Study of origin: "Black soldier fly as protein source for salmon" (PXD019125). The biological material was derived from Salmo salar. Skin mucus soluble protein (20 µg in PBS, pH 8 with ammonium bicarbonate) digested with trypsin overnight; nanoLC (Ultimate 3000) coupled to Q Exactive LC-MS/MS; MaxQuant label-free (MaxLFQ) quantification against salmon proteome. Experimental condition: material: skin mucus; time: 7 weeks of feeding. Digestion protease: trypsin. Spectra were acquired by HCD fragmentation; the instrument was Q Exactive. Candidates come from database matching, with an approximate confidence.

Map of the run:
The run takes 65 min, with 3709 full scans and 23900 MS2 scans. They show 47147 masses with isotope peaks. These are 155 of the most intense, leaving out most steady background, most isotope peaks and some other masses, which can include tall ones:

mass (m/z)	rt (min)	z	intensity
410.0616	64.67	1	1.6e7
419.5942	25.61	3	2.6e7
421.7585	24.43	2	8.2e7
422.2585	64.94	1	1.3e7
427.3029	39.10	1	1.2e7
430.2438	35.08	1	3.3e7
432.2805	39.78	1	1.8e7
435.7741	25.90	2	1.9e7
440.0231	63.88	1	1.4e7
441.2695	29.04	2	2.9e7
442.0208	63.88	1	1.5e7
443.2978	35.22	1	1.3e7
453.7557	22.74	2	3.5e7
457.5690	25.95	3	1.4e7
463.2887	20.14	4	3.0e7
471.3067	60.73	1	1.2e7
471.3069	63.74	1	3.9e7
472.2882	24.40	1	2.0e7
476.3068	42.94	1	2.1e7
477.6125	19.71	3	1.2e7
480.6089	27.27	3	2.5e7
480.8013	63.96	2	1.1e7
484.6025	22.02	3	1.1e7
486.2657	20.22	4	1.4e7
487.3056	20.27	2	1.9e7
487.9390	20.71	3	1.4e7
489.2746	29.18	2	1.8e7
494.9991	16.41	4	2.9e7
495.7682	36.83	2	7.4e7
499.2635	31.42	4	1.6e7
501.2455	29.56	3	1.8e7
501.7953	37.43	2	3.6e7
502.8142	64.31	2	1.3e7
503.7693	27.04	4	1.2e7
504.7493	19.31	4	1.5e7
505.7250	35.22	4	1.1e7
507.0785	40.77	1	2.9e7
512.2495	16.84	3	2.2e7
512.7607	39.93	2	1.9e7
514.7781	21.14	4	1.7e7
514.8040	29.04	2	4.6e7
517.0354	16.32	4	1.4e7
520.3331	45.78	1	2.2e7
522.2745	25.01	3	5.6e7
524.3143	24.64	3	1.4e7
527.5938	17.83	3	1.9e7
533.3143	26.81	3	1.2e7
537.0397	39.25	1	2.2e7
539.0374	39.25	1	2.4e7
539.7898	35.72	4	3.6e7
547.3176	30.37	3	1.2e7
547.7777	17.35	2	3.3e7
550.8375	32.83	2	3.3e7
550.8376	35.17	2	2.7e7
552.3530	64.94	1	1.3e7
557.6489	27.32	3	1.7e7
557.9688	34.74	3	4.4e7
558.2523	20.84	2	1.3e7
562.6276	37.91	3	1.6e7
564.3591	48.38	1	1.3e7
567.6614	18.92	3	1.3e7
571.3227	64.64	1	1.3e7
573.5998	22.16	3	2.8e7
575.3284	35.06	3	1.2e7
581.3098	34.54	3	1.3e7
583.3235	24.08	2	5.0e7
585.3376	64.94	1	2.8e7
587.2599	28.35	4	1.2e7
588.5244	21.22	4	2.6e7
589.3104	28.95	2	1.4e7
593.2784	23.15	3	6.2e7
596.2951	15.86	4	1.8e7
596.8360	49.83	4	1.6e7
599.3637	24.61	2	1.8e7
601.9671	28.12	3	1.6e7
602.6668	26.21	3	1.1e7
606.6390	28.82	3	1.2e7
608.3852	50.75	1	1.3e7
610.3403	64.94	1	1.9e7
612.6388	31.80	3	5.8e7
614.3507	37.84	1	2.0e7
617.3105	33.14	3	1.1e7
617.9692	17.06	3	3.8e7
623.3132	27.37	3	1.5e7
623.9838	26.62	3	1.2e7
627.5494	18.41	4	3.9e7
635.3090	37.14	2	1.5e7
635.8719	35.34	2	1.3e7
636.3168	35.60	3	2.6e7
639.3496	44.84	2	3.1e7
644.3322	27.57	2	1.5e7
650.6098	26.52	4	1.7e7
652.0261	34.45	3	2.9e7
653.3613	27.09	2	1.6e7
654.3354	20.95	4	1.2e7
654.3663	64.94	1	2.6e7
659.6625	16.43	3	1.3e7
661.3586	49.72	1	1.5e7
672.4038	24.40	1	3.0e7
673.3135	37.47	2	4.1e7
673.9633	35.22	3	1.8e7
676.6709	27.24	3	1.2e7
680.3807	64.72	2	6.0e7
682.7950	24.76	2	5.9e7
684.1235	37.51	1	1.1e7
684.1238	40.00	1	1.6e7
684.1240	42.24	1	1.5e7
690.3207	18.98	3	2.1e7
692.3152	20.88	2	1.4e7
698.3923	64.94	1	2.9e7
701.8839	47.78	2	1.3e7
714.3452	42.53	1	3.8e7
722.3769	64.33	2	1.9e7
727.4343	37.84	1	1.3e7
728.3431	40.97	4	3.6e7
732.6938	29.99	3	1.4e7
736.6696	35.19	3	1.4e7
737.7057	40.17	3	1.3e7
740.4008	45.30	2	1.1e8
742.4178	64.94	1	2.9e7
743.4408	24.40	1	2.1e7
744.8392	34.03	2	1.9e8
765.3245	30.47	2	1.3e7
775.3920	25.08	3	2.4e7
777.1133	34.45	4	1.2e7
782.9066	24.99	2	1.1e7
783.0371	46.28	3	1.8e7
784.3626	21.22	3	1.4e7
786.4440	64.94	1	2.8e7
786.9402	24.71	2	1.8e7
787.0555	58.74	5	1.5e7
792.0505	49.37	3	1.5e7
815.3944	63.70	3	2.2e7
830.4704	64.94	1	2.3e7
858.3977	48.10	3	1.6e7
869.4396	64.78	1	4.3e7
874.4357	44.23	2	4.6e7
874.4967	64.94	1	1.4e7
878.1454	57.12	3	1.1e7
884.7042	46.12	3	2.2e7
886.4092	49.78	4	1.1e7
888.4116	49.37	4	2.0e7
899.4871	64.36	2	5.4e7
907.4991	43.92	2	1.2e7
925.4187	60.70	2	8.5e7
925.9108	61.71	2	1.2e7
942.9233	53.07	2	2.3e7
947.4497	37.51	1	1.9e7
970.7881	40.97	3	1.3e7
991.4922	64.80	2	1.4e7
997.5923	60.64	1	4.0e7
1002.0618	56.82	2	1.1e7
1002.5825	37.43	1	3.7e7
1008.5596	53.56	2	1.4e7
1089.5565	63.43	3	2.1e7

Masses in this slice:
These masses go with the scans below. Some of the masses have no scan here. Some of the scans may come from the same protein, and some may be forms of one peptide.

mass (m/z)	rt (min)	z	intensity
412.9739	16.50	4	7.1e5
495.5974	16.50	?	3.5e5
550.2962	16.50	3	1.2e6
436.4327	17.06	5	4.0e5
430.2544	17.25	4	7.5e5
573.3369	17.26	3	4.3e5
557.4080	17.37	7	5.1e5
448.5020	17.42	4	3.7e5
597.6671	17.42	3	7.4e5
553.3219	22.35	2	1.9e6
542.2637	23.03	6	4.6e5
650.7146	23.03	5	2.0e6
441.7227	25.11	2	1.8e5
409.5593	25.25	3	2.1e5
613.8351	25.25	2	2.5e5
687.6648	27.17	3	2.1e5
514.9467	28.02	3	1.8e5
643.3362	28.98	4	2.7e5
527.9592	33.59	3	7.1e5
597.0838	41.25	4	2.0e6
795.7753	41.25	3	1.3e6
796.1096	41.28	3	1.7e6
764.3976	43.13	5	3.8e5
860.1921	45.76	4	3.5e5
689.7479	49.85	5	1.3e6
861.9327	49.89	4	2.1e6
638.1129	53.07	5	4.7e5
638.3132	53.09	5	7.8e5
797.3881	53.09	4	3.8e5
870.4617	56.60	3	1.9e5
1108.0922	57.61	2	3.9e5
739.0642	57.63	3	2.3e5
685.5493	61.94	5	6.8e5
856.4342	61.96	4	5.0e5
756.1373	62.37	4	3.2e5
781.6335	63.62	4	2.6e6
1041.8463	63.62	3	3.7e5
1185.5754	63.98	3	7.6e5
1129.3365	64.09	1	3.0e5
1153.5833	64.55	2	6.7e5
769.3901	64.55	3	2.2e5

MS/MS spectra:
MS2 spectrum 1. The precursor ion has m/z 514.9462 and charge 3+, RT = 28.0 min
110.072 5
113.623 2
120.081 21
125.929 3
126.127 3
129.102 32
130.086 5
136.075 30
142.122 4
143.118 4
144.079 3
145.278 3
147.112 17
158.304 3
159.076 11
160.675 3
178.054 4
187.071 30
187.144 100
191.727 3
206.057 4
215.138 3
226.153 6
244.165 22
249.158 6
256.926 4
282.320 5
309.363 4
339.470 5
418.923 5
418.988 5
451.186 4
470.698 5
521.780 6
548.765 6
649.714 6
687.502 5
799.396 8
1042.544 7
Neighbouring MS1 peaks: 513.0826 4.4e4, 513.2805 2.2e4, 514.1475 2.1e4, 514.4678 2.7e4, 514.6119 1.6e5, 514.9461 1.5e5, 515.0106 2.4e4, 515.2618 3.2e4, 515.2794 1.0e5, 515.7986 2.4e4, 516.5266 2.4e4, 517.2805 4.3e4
Proposed sequence: TIGEVSATYKFTPK picked at isotope +1
Confidence in the match: likely, 75%
From: Lamin-B1 (lmnb1, A0A1S3M8R8), if the peptide is right
Interpreted peaks:
a2	187.144
y1-H2O	129.102
imm. Y	136.075
int(GE)	187.071
y2	244.165
imm. F	120.081
y1	147.112
int(SA)	159.076
y9	1042.544
y2-H2O	226.153
y9(2+)	521.780
y1-NH3	130.086
b2	215.138

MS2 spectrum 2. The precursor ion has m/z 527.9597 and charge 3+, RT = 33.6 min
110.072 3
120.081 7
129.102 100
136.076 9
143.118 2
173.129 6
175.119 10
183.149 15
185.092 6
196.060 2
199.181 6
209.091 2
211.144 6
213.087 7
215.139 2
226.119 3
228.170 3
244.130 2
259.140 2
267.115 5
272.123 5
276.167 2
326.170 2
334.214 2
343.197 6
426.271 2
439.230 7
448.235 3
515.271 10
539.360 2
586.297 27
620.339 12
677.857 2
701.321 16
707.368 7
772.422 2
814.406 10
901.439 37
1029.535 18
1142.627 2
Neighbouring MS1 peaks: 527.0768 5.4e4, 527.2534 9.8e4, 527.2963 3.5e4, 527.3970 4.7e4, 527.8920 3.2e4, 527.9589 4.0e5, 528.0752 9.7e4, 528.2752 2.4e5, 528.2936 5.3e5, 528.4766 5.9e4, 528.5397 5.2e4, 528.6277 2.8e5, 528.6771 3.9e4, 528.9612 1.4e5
Proposed sequence: VKDPLKSLDFYTR
Confidence in the match: confident, 98%
From: Lactoylglutathione lyase (LOC106571639, A0A1S3MBG8)
Interpreted peaks:
y7	901.439
y4	586.297
y8	1029.535
y5	701.321
y10(2+)	620.339
y8(2+)	515.271
y6	814.406
y1	175.119
imm. Y	136.076
int(DP)	213.087
imm. F	120.081
y3	439.230
int(DP-CO)	185.092
b2-NH3	211.144
b3	343.197
b2	228.170
y11(2+)	677.857
b3-NH3	326.170
int(PLKS)	426.271
y9	1142.627
y2	276.167
y2-NH3	259.140
int(KD)	244.130

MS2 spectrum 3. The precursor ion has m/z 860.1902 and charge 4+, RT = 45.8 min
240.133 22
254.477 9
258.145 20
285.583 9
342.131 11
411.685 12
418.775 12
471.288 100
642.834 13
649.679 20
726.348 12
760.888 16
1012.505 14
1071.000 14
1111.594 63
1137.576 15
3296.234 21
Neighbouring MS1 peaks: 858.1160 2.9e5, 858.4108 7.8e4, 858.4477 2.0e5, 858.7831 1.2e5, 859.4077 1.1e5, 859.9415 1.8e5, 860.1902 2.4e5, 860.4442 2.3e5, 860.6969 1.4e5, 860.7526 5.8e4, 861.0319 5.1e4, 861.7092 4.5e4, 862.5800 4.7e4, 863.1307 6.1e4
Proposed sequence: GISVTAYSPLGSPDRPWAKPEDPSLLDDPNIK picked at isotope +2
Confidence in the match: possible, 60%
From: aldose reductase (ALDR, B5X9C6), if the peptide is right
Interpreted peaks:
y4	471.288
y10	1111.594
b3-H2O	240.133
b3	258.145
int(PED)	342.131

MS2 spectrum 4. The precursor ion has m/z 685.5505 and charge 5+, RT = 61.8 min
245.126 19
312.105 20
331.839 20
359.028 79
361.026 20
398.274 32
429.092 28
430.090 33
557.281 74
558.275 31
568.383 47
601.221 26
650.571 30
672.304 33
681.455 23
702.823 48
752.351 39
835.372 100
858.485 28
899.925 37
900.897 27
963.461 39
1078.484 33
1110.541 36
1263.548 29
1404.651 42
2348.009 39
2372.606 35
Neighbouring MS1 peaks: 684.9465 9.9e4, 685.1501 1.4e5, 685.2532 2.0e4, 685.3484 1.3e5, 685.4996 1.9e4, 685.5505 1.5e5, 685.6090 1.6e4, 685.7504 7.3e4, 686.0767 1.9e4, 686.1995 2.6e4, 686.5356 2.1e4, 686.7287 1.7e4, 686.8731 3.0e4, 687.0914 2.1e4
Proposed sequence: GIKVVAINDPFIDLQYMVYMFKYDSTHGR picked at isotope +3
Confidence in the match: probable, 90%
From: Glyceraldehyde-3-phosphate dehydrogenase (LOC123723662, A0ABM3EU83)
Interpreted peaks:
y7	835.372
y5	557.281
y11(2+)	702.823
b6	568.383
y11	1404.651
y12(2+)	752.351
y8	963.461
y9	1110.541
y6	672.304
b4	398.274
b7	681.455
int(PF)	245.126

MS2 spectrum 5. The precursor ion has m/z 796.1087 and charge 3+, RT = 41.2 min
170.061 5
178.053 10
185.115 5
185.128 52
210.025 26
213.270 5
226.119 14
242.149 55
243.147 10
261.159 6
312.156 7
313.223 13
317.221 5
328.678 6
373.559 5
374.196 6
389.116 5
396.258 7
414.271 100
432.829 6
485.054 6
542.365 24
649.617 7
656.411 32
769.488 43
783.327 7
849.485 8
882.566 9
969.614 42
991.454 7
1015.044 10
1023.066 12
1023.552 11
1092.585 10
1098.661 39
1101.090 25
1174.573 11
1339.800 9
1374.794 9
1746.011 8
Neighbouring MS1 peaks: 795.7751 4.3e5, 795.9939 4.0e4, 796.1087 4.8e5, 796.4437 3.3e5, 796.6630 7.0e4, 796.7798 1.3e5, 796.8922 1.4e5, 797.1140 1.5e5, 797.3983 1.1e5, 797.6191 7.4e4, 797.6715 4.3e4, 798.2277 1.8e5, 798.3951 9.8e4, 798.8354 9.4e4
Proposed sequence: AIGVSNFNKDQIESILNKPGLK picked at isotope +1
Confidence in the match: confident, 99%
From: aldose reductase (ALDR, B5X9C6)
Interpreted peaks:
y4	414.271
b3	242.149
b2	185.128
y7	769.488
y9	969.614
y10	1098.661
y6	656.411
y20(2+)	1101.090
y5	542.365
y18(2+)	1023.066
b11	1174.573
int(NK)	243.147
y20-NH3(2+)	1092.585
y12	1339.800
y8	882.566
y4-H2O	396.258
y3	317.221

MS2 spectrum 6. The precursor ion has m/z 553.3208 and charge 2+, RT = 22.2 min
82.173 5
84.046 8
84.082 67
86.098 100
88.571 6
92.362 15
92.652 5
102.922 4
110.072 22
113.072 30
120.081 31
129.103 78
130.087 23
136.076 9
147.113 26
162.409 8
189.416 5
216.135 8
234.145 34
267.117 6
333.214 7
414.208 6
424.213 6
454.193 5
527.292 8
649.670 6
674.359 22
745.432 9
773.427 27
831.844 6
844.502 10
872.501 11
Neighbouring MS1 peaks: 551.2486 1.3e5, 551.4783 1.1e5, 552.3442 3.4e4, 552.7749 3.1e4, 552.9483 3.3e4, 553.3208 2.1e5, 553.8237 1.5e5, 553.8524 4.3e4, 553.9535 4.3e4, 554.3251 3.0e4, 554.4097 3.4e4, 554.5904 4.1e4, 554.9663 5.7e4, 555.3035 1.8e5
Proposed sequence: REQLFVVSK
Confidence in the match: confident, 99%
From: aldose reductase (ALDR, B5X9C6)
Interpreted peaks:
imm. L/I	86.098
y1-H2O	129.103
imm. K-NH3	84.082
y2	234.145
imm. F	120.081
b6	773.427
y1	147.113
y1-NH3	130.087
b5	674.359
b7	872.501
a7	844.502
a6	745.432
imm. E-H2O	84.046
b4	527.292
y2-H2O	216.135
y3	333.214
b3	414.208

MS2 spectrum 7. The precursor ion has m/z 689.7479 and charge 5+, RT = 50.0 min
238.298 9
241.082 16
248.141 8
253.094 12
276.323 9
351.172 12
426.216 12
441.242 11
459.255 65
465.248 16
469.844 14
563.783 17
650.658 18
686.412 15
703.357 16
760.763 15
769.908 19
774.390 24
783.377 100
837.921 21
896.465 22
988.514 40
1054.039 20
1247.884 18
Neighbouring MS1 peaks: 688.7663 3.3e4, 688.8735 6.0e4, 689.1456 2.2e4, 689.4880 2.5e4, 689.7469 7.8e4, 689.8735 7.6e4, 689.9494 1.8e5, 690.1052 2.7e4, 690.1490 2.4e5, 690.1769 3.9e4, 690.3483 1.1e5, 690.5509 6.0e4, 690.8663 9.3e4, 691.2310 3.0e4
Proposed sequence: VIHDNFGIEEALMTTVHAYTATQKTVDGPSAK
Confidence in the match: probable, 90%
From: Glyceraldehyde-3-phosphate dehydrogenase (LOC123723662, A0ABM3EU83)
Interpreted peaks:
b7	783.377
y5	459.255
y19(2+)	988.514
y8	774.390
b8	896.465
y16(2+)	837.921
y20(2+)	1054.039
b4	465.248
int(HD)	253.094
y5-H2O	441.242

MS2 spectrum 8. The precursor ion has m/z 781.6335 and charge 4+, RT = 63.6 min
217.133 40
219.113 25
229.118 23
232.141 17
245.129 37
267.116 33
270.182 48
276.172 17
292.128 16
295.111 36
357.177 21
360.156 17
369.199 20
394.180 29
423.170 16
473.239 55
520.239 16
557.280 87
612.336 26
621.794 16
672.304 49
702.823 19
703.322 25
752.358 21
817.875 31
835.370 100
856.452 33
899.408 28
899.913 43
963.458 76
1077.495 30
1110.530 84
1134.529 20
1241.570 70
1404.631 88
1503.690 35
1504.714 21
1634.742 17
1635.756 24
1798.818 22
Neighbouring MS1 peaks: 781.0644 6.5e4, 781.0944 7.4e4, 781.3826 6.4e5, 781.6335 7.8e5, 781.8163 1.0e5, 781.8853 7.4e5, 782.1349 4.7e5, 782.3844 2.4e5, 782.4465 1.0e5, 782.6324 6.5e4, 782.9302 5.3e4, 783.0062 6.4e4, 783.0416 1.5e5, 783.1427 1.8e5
Proposed sequence: VVAINDPFIDLQYMVYMFKYDSTHGR picked at isotope +1
Confidence in the match: confident, 99%
From: Glyceraldehyde-3-phosphate dehydrogenase (LOC123723662, A0ABM3EU83)
Interpreted peaks:
y7	835.370
y11	1404.631
y5	557.280
y9	1110.530
y8	963.458
y10	1241.570
int(DPFI)	473.239
y6	672.304
b3	270.182
y14(2+) M+1	899.913
int(PF-CO)	217.133
int(PF)	245.129
int(YM)	295.111
y12	1503.690
b8	856.452
int(YM-CO)	267.116
y13(2+)	817.875
y17(2+)	1077.495
int(YMV)	394.180
y14(2+)	899.408
b6	612.336
y11(2+) M+1	703.322
y13 M+1	1635.756
int(ID)	229.118
int(DLQ)	357.177
y12(2+)	752.358
y3	369.199
y11(2+)	702.823
int(DPF)	360.156
y2	232.141
y13	1634.742
int(FK)	276.172
int(QY)	292.128
int(QYM)	423.170
int(DLQY)	520.239

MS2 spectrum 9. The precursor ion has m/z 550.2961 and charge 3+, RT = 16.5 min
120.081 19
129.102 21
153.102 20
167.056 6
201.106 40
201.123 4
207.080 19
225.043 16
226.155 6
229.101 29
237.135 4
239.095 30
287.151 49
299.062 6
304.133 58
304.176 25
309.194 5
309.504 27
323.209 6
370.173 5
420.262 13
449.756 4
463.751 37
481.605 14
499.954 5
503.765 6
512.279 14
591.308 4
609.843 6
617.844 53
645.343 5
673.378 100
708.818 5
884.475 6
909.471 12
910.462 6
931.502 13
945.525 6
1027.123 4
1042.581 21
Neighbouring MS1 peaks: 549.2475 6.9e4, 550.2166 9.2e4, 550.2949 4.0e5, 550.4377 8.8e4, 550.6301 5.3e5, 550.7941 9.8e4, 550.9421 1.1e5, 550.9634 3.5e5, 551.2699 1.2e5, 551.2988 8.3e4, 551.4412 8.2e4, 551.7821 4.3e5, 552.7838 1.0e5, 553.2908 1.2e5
Proposed sequence: FRPSGGAPRPPPKPMG
Confidence in the match: probable, 90%
From: 40S ribosomal protein S26 (RS26, C0H7R8)
Interpreted peaks:
b13(2+)	673.378
y3	304.133
b2-NH3	287.151
int(PM-CO)	201.106
b9(2+)	463.751
int(PM)	229.101
b2	304.176
imm. F	120.081
y2	207.080
b10(2+)	512.279
int(PPPK)	420.262
b9-NH3	909.471
int(PK)	226.155
int(PPK)	323.209
b10-NH3(2+)	503.765
int(PSGGA)	370.173

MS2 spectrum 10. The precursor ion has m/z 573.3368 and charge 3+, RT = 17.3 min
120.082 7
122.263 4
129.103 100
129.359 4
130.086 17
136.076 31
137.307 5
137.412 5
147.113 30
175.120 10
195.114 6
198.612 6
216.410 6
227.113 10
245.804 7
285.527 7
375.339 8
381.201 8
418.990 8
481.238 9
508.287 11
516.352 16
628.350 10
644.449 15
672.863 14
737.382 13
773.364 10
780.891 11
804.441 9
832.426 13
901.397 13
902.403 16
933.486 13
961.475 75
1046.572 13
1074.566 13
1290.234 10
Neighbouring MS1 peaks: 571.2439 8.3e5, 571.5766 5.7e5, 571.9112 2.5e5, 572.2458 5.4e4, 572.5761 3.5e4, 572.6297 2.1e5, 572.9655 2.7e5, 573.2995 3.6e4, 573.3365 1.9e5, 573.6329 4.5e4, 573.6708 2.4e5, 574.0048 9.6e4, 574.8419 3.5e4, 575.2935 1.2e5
Proposed sequence: LSRPGSYAEIKAAVKK
Confidence in the match: probable, 90%
From: Glyceraldehyde-3-phosphate dehydrogenase (LOC123723662, A0ABM3EU83)
Interpreted peaks:
y1-H2O	129.103
b9	961.475
imm. Y	136.076
y1	147.113
y1-NH3	130.086
y5	516.352
y6	644.449
b13(2+)	672.863
b10	1074.566
b8	832.426
b12-H2O(2+)	628.350
a8	804.441
b9(2+)	481.238
b7(2+)	381.201

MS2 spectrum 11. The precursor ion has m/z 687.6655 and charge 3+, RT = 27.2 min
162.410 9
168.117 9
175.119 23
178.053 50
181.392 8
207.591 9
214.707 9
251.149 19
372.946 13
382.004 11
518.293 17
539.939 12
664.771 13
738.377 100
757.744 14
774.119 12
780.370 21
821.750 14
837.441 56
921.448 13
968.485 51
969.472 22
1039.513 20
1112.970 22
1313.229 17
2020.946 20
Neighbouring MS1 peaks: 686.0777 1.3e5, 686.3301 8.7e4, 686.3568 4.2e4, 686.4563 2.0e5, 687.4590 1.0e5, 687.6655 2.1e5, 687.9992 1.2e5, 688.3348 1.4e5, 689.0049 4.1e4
Proposed sequence: LHNTANENQAMVGYELTR
Confidence in the match: probable, 90%
From: Lamin-B1 (lmnb1, A0A1S3M8R8)
Interpreted peaks:
y6	738.377
y7	837.441
y8	968.485
y1	175.119
b7	780.370
y9	1039.513
b2	251.149
y4	518.293

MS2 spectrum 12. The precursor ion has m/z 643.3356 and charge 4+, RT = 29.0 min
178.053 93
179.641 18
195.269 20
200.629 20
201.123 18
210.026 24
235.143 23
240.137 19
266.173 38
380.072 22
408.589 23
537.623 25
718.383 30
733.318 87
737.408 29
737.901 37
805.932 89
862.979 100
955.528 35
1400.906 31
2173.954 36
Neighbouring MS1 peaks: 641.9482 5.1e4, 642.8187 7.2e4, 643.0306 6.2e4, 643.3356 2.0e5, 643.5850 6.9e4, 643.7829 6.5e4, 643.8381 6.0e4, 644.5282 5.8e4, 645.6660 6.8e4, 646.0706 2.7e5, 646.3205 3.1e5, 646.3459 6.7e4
Proposed sequence: SLESENSVLHLQISEKEDVRTR picked at isotope +1
Confidence in the match: probable, 90%
From: Lamin-B1 (lmnb1, A0A1S3M8R8)
Interpreted peaks:
y13(2+)	805.932
y4(2+)	266.173
y16(2+)	955.528
y18(3+)	718.383
y12(2+)	737.408
y13(3+)	537.623
b2	201.123

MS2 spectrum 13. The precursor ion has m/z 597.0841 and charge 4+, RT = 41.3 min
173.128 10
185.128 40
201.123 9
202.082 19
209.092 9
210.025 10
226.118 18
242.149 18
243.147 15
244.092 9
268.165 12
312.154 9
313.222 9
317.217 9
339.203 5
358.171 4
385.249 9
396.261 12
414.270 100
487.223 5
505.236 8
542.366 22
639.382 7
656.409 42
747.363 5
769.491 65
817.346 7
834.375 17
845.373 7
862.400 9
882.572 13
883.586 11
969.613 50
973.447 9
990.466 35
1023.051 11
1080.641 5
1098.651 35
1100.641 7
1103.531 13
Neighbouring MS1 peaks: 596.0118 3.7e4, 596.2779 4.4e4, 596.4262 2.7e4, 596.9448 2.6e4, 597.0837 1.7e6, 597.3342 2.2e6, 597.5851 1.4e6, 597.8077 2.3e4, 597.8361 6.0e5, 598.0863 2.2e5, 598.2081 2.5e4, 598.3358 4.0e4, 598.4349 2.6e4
Proposed sequence: AIGVSNFNKDQIESILNKPGLK
Confidence in the match: confident, 99%
From: aldose reductase (ALDR, B5X9C6)
Interpreted peaks:
y4	414.270
y7	769.491
y9	969.613
y6	656.409
b2	185.128
y10	1098.651
y5	542.366
int(SN)	202.082
b3	242.149
int(NK)	243.147
y8	882.572
y4-H2O	396.261
int(PGL)	268.165
y18(2+)	1023.051
int(SI-CO)	173.128
y3	317.217
int(SI)	201.123
int(DQ)	244.092
y7(2+)	385.249
int(FNKD)	505.236
y6-NH3	639.382
y10-H2O	1080.641
int(NKD)	358.171

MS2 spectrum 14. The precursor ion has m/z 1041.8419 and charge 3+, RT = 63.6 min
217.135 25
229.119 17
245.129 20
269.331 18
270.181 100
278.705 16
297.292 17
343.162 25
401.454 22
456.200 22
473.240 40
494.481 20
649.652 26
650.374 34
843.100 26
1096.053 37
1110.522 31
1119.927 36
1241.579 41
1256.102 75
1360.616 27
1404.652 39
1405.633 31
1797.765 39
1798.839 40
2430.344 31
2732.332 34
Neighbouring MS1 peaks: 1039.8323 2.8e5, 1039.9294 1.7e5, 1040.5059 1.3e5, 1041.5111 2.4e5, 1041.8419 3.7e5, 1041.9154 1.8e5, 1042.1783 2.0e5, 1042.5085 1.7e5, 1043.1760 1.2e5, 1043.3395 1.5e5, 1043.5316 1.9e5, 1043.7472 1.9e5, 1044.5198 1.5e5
Proposed sequence: VVAINDPFIDLQYMVYMFKYDSTHGR picked at isotope +1
Confidence in the match: possible, 60%
From: Glyceraldehyde-3-phosphate dehydrogenase (LOC123723662, A0ABM3EU83), if the peptide is right
Interpreted peaks:
b3	270.181
y20(2+)	1256.102
y10	1241.579
y8-H2O(2+)	473.240
y11	1404.652
y9	1110.522
int(IND)	343.162

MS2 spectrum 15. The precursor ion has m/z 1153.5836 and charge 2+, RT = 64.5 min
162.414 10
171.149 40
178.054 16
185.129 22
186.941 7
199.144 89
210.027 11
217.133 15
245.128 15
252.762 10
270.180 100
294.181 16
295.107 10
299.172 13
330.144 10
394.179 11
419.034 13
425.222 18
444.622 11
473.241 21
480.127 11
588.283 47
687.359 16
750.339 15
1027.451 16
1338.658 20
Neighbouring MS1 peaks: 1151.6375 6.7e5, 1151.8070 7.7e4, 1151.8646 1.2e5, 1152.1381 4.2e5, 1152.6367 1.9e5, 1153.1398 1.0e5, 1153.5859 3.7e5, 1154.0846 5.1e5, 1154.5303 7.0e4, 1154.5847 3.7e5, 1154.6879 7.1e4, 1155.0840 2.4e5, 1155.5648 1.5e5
Proposed sequence: VVAINDPFIDLQYMVYMFK
Confidence in the match: probable, 90%
From: Glyceraldehyde-3-phosphate dehydrogenase (LOC123723662, A0ABM3EU83)
Interpreted peaks:
b3	270.180
b2	199.144
y4	588.283
a2	171.149
int(AI)	185.129
int(DPFI)	473.241
y3	425.222
y5	687.359
y2	294.181
int(PF)	245.128
int(PF-CO)	217.133
int(AIN)	299.172
int(YMV)	394.179

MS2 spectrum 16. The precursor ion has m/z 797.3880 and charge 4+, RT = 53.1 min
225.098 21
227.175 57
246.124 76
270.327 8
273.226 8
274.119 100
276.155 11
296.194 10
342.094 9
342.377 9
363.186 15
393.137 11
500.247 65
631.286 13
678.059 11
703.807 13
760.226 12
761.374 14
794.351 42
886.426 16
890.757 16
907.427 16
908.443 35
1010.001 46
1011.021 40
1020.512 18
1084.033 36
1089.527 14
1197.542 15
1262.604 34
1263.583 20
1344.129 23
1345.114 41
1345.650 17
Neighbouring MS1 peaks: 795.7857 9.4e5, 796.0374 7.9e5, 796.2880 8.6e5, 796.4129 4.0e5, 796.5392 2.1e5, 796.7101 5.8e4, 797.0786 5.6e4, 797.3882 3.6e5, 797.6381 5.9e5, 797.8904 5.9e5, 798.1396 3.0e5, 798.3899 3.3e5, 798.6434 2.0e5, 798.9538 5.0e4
Proposed sequence: LISWYDNEFGYSHRVADLLLYMHSKE
Confidence in the match: probable, 90%
From: Glyceraldehyde-3-phosphate dehydrogenase (LOC123723662, A0ABM3EU83)
Interpreted peaks:
int(SW)	274.119
int(SW-CO)	246.124
y4	500.247
b2	227.175
y17(2+)	1010.001
y6	794.351
b18(2+)	1084.033
y21(2+)	1262.604
b22(2+)	1344.129
int(SH)	225.098
y8	1020.512
y7	907.427
y3	363.186
y5	631.286
y2	276.155
int(YDN)	393.137
b3-H2O	296.194

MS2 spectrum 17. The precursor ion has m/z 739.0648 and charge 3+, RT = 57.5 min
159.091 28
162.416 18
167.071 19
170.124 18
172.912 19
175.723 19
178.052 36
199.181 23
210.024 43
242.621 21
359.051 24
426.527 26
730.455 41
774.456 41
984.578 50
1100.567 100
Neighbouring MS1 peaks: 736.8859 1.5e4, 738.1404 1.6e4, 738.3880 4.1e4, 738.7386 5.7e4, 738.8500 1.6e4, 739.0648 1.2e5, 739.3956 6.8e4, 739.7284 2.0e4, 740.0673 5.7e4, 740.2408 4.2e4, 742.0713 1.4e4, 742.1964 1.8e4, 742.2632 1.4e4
Proposed sequence: (ac)-ATSVKLNTGADMPILGLGTWK
Confidence in the match: possible, 60%
From: aldose reductase (ALDR, B5X9C6), if the peptide is right
Interpreted peaks:
b11	1100.567
y9	984.578
y7	774.456
imm. W	159.091

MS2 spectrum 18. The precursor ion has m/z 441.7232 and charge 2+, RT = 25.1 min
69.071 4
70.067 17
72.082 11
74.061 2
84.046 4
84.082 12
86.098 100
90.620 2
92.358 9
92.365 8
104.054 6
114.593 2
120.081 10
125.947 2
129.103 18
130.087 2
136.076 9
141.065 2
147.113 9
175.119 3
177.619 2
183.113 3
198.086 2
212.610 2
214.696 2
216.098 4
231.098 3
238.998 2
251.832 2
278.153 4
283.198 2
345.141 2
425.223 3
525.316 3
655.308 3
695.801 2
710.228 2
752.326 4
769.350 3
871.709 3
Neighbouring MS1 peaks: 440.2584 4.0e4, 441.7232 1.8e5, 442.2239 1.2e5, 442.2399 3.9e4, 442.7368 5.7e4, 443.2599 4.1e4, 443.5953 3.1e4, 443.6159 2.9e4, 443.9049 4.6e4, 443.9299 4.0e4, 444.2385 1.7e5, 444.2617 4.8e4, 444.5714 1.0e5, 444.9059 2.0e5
Proposed sequence: INTEFMK
Confidence in the match: confident, 98%
From: Tripeptidyl-peptidase 1 (TPP1, B5X2E6)
Interpreted peaks:
imm. L/I	86.098
y1-H2O	129.103
imm. K-NH3	84.082
imm. F	120.081
y1	147.113
imm. M	104.054
y2	278.153
int(NT)	216.098
imm. E-H2O	84.046
y6-NH3	752.326
y3	425.223
y6	769.350
y5	655.308
int(TE)	231.098
int(NTE)	345.141
int(NT-H2O)	198.086
y1-NH3	130.087

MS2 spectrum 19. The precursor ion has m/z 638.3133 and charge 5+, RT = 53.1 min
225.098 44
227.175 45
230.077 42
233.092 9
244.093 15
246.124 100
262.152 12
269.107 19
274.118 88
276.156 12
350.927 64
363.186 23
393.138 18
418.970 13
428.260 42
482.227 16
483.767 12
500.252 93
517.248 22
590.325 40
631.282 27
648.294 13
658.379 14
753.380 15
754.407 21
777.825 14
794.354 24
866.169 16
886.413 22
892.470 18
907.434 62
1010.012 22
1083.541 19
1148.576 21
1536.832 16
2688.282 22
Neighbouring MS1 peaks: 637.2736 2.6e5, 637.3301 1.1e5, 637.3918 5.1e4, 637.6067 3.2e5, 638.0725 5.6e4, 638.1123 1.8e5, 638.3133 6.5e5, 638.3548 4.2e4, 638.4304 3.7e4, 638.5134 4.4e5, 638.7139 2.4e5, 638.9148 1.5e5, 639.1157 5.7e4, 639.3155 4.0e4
Proposed sequence: LISWYDNEFGYSHRVADLLLYMHSKE picked at isotope +1
Confidence in the match: probable, 90%
From: Glyceraldehyde-3-phosphate dehydrogenase (LOC123723662, A0ABM3EU83)
Interpreted peaks:
y4	500.252
y7	907.434
b2	227.175
y5	631.282
y6	794.354
y3	363.186
y17(2+)	1010.012
y18(2+)	1083.541
int(YDN)	393.138
y4-H2O	482.227
y2	276.156

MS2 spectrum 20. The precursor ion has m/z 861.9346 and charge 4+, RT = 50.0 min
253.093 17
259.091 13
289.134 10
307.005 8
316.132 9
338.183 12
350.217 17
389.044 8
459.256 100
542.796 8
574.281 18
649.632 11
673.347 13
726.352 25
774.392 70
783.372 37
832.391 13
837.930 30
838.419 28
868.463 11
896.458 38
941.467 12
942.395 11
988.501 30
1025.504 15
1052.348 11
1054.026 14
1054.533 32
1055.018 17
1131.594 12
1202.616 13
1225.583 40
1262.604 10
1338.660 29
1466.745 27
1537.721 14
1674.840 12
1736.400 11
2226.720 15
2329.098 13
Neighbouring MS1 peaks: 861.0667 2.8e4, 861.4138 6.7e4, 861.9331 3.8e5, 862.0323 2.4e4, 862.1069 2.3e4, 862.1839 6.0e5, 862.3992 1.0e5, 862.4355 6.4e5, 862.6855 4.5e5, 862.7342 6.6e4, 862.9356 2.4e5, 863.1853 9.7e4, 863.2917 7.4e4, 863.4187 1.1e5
The same neutral mass as scan 7, in a different charge state and at about the same time. Recurring here: scan 7's b7, b8, y5, y8, y16(2+), y19(2+) and y20(2+).
Proposed sequence: VIHDNFGIEEALMTTVHAYTATQKTVDGPSAK
Confidence in the match: confident, 99%
From: Glyceraldehyde-3-phosphate dehydrogenase (LOC123723662, A0ABM3EU83)
Interpreted peaks:
y5	459.256
y8	774.392
b11	1225.583
b8	896.458
b7	783.372
y20(2+) M+1	1054.533
y16(2+)	837.930
y19(2+)	988.501
b12	1338.660
y14	1466.745
b6	726.352
y6	574.281
b3	350.217
int(HD)	253.093
b9	1025.504
y20(2+)	1054.026
int(EE)	259.091
y7	673.347
y12	1202.616
y16	1674.840
int(TVH)	338.183
y11	1131.594
a8	868.463

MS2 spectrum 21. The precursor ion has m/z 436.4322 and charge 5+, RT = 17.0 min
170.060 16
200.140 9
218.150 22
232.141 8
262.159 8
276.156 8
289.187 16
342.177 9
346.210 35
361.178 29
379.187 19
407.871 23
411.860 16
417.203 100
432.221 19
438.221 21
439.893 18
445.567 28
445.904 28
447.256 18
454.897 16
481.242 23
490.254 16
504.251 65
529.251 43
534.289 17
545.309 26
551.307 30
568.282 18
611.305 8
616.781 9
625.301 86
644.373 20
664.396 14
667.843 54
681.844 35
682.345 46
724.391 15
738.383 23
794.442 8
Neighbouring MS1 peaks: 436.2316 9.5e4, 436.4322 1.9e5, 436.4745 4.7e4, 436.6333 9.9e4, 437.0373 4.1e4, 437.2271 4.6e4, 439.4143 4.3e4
Proposed sequence: AWRDGRGAHQNIIPASTGAAK picked at isotope +1
Confidence in the match: confident, 99%
From: Glyceraldehyde-3-phosphate dehydrogenase (LOC123723662, A0ABM3EU83)
Interpreted peaks:
b11(3+)	417.203
b11(2+)	625.301
b9(2+)	504.251
b12(2+) M+1	682.345
b4	529.251
b12(2+)	681.844
y4	346.210
b13(2+)	738.383
y2	218.150
b10(3+)	379.187
y5	447.256
b10(2+)	568.282
y6	534.289
y3	289.187
b12(3+)	454.897
y2-H2O	200.140
b11-NH3(2+)	616.781

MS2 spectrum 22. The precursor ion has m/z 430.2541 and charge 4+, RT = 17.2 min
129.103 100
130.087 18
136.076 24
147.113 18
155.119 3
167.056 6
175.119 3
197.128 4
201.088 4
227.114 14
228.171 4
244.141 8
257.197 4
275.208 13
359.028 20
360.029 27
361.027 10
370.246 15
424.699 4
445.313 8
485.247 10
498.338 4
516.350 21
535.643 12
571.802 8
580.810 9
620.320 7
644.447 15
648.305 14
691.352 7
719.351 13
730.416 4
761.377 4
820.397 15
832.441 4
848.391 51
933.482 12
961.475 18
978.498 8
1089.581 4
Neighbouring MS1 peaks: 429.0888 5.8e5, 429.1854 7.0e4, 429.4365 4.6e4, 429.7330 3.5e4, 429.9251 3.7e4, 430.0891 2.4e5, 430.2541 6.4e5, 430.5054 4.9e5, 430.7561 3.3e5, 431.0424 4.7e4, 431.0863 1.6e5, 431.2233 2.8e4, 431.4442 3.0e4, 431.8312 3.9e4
The same neutral mass as scan 10, at another charge and at about the same time. Recurring here: scan 10's b9, y1, y5 and y6.
Proposed sequence: LSRPGSYAEIKAAVKK
Confidence in the match: confident, 99%
From: Glyceraldehyde-3-phosphate dehydrogenase (LOC123723662, A0ABM3EU83)
Interpreted peaks:
y1-H2O	129.103
imm. Y	136.076
y5	516.350
b9	961.475
y1	147.113
y1-NH3	130.087
int(KAAV)	370.246
y6	644.447
y2	275.208
y15(3+)	535.643
a9	933.482
y4	445.313
y2-H2O	257.197

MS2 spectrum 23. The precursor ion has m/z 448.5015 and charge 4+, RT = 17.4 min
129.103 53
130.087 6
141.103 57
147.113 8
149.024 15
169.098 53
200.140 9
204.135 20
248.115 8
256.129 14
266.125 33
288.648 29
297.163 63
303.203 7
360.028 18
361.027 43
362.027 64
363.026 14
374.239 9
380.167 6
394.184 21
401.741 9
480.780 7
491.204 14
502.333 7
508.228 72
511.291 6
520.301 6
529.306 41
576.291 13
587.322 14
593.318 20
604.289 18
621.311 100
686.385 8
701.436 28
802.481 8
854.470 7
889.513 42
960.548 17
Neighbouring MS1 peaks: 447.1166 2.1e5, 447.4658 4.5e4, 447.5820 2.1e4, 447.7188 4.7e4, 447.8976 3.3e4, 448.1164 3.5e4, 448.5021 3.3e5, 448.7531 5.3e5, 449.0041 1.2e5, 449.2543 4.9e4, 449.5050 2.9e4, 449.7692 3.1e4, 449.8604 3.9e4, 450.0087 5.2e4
Proposed sequence: GAHQNIIPASTGAAKAVGK
Confidence in the match: confident, 99%
From: Glyceraldehyde-3-phosphate dehydrogenase (LOC123723662, A0ABM3EU83)
Interpreted peaks:
b6	621.311
b5	508.228
int(PA-CO)	141.103
int(PA)	169.098
y1-H2O	129.103
y10	889.513
y12(2+)	529.306
b3	266.125
y8	701.436
b4	394.184
y2	204.135
a6	593.318
b6-NH3	604.289
y11	960.548
int(PAS)	256.129
b5-NH3	491.204
y4	374.239
int(AK)	200.140
y9(2+)	401.741
b3-H2O	248.115
y9	802.481
y1	147.113
y5	502.333
y11(2+)	480.780
y3	303.203
int(HQN)	380.167
y1-NH3	130.087
y12-H2O(2+)	520.301

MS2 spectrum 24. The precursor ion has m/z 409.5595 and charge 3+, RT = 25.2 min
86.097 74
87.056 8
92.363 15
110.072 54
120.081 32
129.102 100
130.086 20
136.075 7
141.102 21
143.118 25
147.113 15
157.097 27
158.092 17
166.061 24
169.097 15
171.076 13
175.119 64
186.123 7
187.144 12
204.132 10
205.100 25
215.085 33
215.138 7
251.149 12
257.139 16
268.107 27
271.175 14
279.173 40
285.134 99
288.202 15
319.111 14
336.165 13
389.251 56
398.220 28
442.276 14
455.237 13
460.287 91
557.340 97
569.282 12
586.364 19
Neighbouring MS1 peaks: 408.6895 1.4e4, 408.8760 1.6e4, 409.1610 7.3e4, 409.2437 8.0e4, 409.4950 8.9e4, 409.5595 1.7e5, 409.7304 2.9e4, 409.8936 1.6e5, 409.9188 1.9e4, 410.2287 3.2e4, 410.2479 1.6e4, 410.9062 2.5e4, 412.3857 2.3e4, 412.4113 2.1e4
Proposed sequence: FHLGNTPATLR
Confidence in the match: confident, 99%
From: Tripeptidyl-peptidase 1 (TPP1, B5X2E6)
Interpreted peaks:
b2	285.134
y5	557.340
y4	460.287
imm. L/I	86.097
y1	175.119
y3	389.251
imm. H	110.072
y5(2+)	279.173
imm. F	120.081
b3	398.220
int(PA-CO)	141.102
y1-NH3	158.092
a2	257.139
y2	288.202
int(PA)	169.097
y4-H2O	442.276
y2-NH3	271.175
b4	455.237
b5	569.282
int(TL-CO)	187.144
int(HL)	251.149
imm. N	87.056
int(TL)	215.138
y3-H2O(2+)	186.123

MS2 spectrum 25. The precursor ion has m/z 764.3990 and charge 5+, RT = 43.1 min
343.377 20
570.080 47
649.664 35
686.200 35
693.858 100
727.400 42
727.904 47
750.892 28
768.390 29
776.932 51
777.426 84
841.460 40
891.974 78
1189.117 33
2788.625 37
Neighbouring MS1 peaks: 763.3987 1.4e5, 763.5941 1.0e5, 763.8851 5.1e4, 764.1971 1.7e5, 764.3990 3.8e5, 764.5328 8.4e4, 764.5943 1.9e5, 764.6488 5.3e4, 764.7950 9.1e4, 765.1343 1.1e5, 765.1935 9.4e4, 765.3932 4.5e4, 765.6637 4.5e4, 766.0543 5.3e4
Proposed sequence: AAIAAGYKHIDGAFIYQNETEVGEGIHAMVKEGVVK picked at isotope +2
Confidence in the match: possible, 55%
From: aldose reductase (ALDR, B5X9C6), if the peptide is right
Interpreted peaks:
b14(2+)	693.858
y17(2+)	891.974
y15(2+)	776.932
y14(2+) M+1	727.904
y14(2+)	727.400
y16(2+)	841.460

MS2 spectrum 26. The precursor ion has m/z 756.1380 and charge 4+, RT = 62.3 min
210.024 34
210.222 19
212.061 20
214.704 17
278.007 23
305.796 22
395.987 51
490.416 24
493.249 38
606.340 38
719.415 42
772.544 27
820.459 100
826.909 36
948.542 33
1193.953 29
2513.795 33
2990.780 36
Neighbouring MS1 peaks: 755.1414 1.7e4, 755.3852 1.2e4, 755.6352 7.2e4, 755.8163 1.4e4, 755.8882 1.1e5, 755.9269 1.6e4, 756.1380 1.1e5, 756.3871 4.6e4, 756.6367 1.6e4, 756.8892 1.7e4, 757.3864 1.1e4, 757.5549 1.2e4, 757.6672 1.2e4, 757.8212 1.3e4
Proposed sequence: IQENFKVFDFVLSDEEMKTILGFNR picked at isotope +2
Confidence in the match: possible, 60%
From: aldose reductase (ALDR, B5X9C6), if the peptide is right
Interpreted peaks:
y7	820.459
y6	719.415
y4	493.249
y5	606.340
y14(2+)	826.909
y8	948.542

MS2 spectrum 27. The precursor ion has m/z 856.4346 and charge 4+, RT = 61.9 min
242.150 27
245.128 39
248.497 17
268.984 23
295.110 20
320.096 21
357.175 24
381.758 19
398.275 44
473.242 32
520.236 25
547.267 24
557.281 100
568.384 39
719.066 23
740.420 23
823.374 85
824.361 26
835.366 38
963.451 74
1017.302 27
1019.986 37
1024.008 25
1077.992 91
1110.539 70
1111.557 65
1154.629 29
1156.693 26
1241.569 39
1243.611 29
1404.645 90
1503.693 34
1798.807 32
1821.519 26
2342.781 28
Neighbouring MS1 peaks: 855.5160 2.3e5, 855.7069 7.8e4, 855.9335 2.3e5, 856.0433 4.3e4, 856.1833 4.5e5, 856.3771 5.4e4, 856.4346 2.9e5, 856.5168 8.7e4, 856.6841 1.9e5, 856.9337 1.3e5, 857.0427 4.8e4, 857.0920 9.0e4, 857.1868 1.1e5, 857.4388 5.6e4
Proposed sequence: GIKVVAINDPFIDLQYMVYMFKYDSTHGR picked at isotope +2
Confidence in the match: probable, 90%
From: Glyceraldehyde-3-phosphate dehydrogenase (LOC123723662, A0ABM3EU83)
Interpreted peaks:
y5	557.281
y11	1404.645
y8	963.451
y9	1110.539
b4	398.275
b6	568.384
y10	1241.569
int(PF)	245.128
y7	835.366
y16(2+)	1019.986
y12	1503.693
int(DPFI)	473.242
int(LQ)	242.150
y9-NH3(2+)	547.267
int(DLQ)	357.175
int(YM)	295.110

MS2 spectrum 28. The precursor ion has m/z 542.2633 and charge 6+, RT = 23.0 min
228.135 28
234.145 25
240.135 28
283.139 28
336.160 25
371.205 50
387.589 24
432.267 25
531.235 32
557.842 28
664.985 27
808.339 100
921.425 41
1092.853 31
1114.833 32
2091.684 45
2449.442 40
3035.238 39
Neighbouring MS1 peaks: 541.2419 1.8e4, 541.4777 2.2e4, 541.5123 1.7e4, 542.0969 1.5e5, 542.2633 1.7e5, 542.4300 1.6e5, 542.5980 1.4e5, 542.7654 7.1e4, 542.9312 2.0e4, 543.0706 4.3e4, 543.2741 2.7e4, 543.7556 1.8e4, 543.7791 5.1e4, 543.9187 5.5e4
Proposed sequence: YKPANNQVEC(cam)HPYLNQEKLINYC(cam)HSK picked at isotope +1
Confidence in the match: possible, 45%
Competing matches: YKPANNQIEC(cam)HPYLTQEKLINYC(cam)HSK, unlikely, 10%
From: aldose reductase (ALDR, B5X9C6), if the peptide is right
Interpreted peaks (best match):
y6	808.339
y3	371.205
y7	921.425
y4	531.235
int(PAN)	283.139
int(QV)	228.135
y2	234.145
b6-NH3(2+)	336.160

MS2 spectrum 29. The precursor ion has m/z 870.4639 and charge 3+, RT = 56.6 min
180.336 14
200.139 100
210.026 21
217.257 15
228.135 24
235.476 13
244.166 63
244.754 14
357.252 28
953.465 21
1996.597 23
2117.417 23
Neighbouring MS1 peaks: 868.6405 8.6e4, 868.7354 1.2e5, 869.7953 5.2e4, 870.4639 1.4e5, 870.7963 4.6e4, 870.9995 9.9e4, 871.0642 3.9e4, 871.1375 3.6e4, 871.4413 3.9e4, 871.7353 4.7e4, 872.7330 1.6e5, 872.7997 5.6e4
Proposed sequence: NIVEAAAVRDITEASVFDSYVLPK picked at isotope +2
Confidence in the match: possible, 60%
From: 40S ribosomal protein S26 (RS26, C0H7R8), if the peptide is right
Interpreted peaks:
a2	200.139
y2	244.166
y3	357.252
b2	228.135

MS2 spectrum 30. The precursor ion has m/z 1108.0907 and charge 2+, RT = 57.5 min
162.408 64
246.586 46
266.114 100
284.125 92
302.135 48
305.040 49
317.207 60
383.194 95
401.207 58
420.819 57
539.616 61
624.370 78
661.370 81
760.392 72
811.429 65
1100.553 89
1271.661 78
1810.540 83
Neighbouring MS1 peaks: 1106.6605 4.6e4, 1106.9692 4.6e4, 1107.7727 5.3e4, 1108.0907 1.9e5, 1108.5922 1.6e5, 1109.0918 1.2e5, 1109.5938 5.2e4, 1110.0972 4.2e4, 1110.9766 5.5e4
Proposed sequence: (ac)-ATSVKLNTGADMPILGLGTWK
Confidence in the match: possible, 60%
From: aldose reductase (ALDR, B5X9C6), if the peptide is right
Interpreted peaks:
b4-H2O	383.194
b3-H2O	284.125
b11	1100.553
y6	661.370
b6-H2O	624.370
b4	401.207
b3	302.135

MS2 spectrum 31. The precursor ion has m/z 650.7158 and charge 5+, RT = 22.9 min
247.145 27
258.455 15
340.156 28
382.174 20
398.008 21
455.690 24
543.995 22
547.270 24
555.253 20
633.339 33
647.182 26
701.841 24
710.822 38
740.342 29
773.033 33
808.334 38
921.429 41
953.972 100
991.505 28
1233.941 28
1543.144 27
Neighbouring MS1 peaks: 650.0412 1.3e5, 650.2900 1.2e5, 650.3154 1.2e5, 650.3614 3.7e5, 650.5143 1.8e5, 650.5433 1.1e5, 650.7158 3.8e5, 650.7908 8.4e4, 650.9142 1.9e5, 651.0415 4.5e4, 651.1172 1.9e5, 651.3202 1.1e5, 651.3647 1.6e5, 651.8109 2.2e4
Proposed sequence: YKPANNQVEC(cam)HPYLNQEKLINYC(cam)HSK picked at isotope +2
Confidence in the match: possible, 60%
From: aldose reductase (ALDR, B5X9C6), if the peptide is right
Interpreted peaks:
y15(2+)	953.972
y7	921.429
b12-H2O(2+)	710.822
y6	808.334
y11-NH3(2+)	701.841

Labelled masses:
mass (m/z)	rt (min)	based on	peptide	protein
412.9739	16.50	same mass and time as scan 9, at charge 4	FRPSGGAPRPPPKPMG	RS26
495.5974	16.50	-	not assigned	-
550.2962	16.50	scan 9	FRPSGGAPRPPPKPMG	RS26
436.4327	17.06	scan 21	AWRDGRGAHQNIIPASTGAAK picked at isotope +1	Glyceraldehyde-3-phosphate dehydrogenase (A0ABM3EU83)
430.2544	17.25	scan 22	LSRPGSYAEIKAAVKK	Glyceraldehyde-3-phosphate dehydrogenase (A0ABM3EU83)
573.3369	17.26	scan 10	LSRPGSYAEIKAAVKK	Glyceraldehyde-3-phosphate dehydrogenase (A0ABM3EU83)
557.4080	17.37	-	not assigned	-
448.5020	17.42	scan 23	GAHQNIIPASTGAAKAVGK	Glyceraldehyde-3-phosphate dehydrogenase (A0ABM3EU83)
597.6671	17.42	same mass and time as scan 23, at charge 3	GAHQNIIPASTGAAKAVGK	Glyceraldehyde-3-phosphate dehydrogenase (A0ABM3EU83)
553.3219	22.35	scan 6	REQLFVVSK	ALDR
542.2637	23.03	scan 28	YKPANNQVEC(cam)HPYLNQEKLINYC(cam)HSK picked at isotope +1 (only a guess)	ALDR, if the peptide is right
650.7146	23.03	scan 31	YKPANNQVEC(cam)HPYLNQEKLINYC(cam)HSK picked at isotope +2 (uncertain)	ALDR, if the peptide is right
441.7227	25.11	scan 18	INTEFMK	TPP1
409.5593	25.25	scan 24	FHLGNTPATLR	TPP1
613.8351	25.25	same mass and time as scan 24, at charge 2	FHLGNTPATLR	TPP1
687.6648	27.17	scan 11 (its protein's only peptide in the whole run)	LHNTANENQAMVGYELTR	lmnb1 (rests on one peptide)
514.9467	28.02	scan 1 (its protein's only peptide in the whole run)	TIGEVSATYKFTPK picked at isotope +1 (uncertain)	lmnb1, if the peptide is right (rests on one peptide)
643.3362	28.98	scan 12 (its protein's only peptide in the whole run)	SLESENSVLHLQISEKEDVRTR picked at isotope +1	lmnb1 (rests on one peptide)
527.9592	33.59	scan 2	VKDPLKSLDFYTR	Lactoylglutathione lyase (A0A1S3MBG8)
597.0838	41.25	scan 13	AIGVSNFNKDQIESILNKPGLK	ALDR
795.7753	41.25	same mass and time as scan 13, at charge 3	AIGVSNFNKDQIESILNKPGLK	ALDR
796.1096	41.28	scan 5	AIGVSNFNKDQIESILNKPGLK picked at isotope +1	ALDR
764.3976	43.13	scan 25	AAIAAGYKHIDGAFIYQNETEVGEGIHAMVKEGVVK picked at isotope +2 (uncertain)	ALDR, if the peptide is right
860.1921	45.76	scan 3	GISVTAYSPLGSPDRPWAKPEDPSLLDDPNIK picked at isotope +2 (uncertain)	ALDR, if the peptide is right
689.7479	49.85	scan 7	VIHDNFGIEEALMTTVHAYTATQKTVDGPSAK	Glyceraldehyde-3-phosphate dehydrogenase (A0ABM3EU83)
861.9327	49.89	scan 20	VIHDNFGIEEALMTTVHAYTATQKTVDGPSAK	Glyceraldehyde-3-phosphate dehydrogenase (A0ABM3EU83)
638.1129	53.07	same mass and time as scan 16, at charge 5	LISWYDNEFGYSHRVADLLLYMHSKE	Glyceraldehyde-3-phosphate dehydrogenase (A0ABM3EU83)
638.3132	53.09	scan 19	LISWYDNEFGYSHRVADLLLYMHSKE picked at isotope +1	Glyceraldehyde-3-phosphate dehydrogenase (A0ABM3EU83)
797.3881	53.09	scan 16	LISWYDNEFGYSHRVADLLLYMHSKE	Glyceraldehyde-3-phosphate dehydrogenase (A0ABM3EU83)
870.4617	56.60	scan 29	NIVEAAAVRDITEASVFDSYVLPK picked at isotope +2 (uncertain)	RS26, if the peptide is right
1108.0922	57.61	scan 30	(ac)-ATSVKLNTGADMPILGLGTWK (uncertain)	ALDR, if the peptide is right
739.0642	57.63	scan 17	(ac)-ATSVKLNTGADMPILGLGTWK (uncertain)	ALDR, if the peptide is right
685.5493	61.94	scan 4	GIKVVAINDPFIDLQYMVYMFKYDSTHGR picked at isotope +3	Glyceraldehyde-3-phosphate dehydrogenase (A0ABM3EU83)
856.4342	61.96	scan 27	GIKVVAINDPFIDLQYMVYMFKYDSTHGR picked at isotope +2	Glyceraldehyde-3-phosphate dehydrogenase (A0ABM3EU83)
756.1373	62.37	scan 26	IQENFKVFDFVLSDEEMKTILGFNR picked at isotope +2 (uncertain)	ALDR, if the peptide is right
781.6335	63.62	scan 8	VVAINDPFIDLQYMVYMFKYDSTHGR picked at isotope +1	Glyceraldehyde-3-phosphate dehydrogenase (A0ABM3EU83)
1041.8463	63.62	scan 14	VVAINDPFIDLQYMVYMFKYDSTHGR picked at isotope +1 (uncertain)	Glyceraldehyde-3-phosphate dehydrogenase (A0ABM3EU83), if the peptide is right
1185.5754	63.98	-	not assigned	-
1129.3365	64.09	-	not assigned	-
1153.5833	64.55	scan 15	VVAINDPFIDLQYMVYMFK	Glyceraldehyde-3-phosphate dehydrogenase (A0ABM3EU83)
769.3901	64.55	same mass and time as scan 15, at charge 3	VVAINDPFIDLQYMVYMFK	Glyceraldehyde-3-phosphate dehydrogenase (A0ABM3EU83)

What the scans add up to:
- Scans 4, 7, 8, 10, 15, 16, 19, 20, 21, 22, 23 and 27: 8 peptides of Glyceraldehyde-3-phosphate dehydrogenase (LOC123723662, A0ABM3EU83). These scans cover residues 46-74, 183-239, 269-284 and 330-355 of its 355 residues. Scan 14 may belong here too.
- Scans 5, 6 and 13: 2 peptides of aldose reductase (ALDR, B5X9C6). These scans cover residues 70-78 and 156-177 of its 316 residues. Scans 3, 17, 25, 26, 28, 30 and 31 may belong here too.
- Scans 11 and 12: 2 peptides of Lamin-B1 (lmnb1, A0A1S3M8R8). These scans cover residues 54-75 and 459-476 of its 588 residues. Scan 1 may belong here too.
- Scans 18 and 24: 2 peptides of Tripeptidyl-peptidase 1 (TPP1, B5X2E6). These scans cover residues 193-203 and 336-342 of its 561 residues.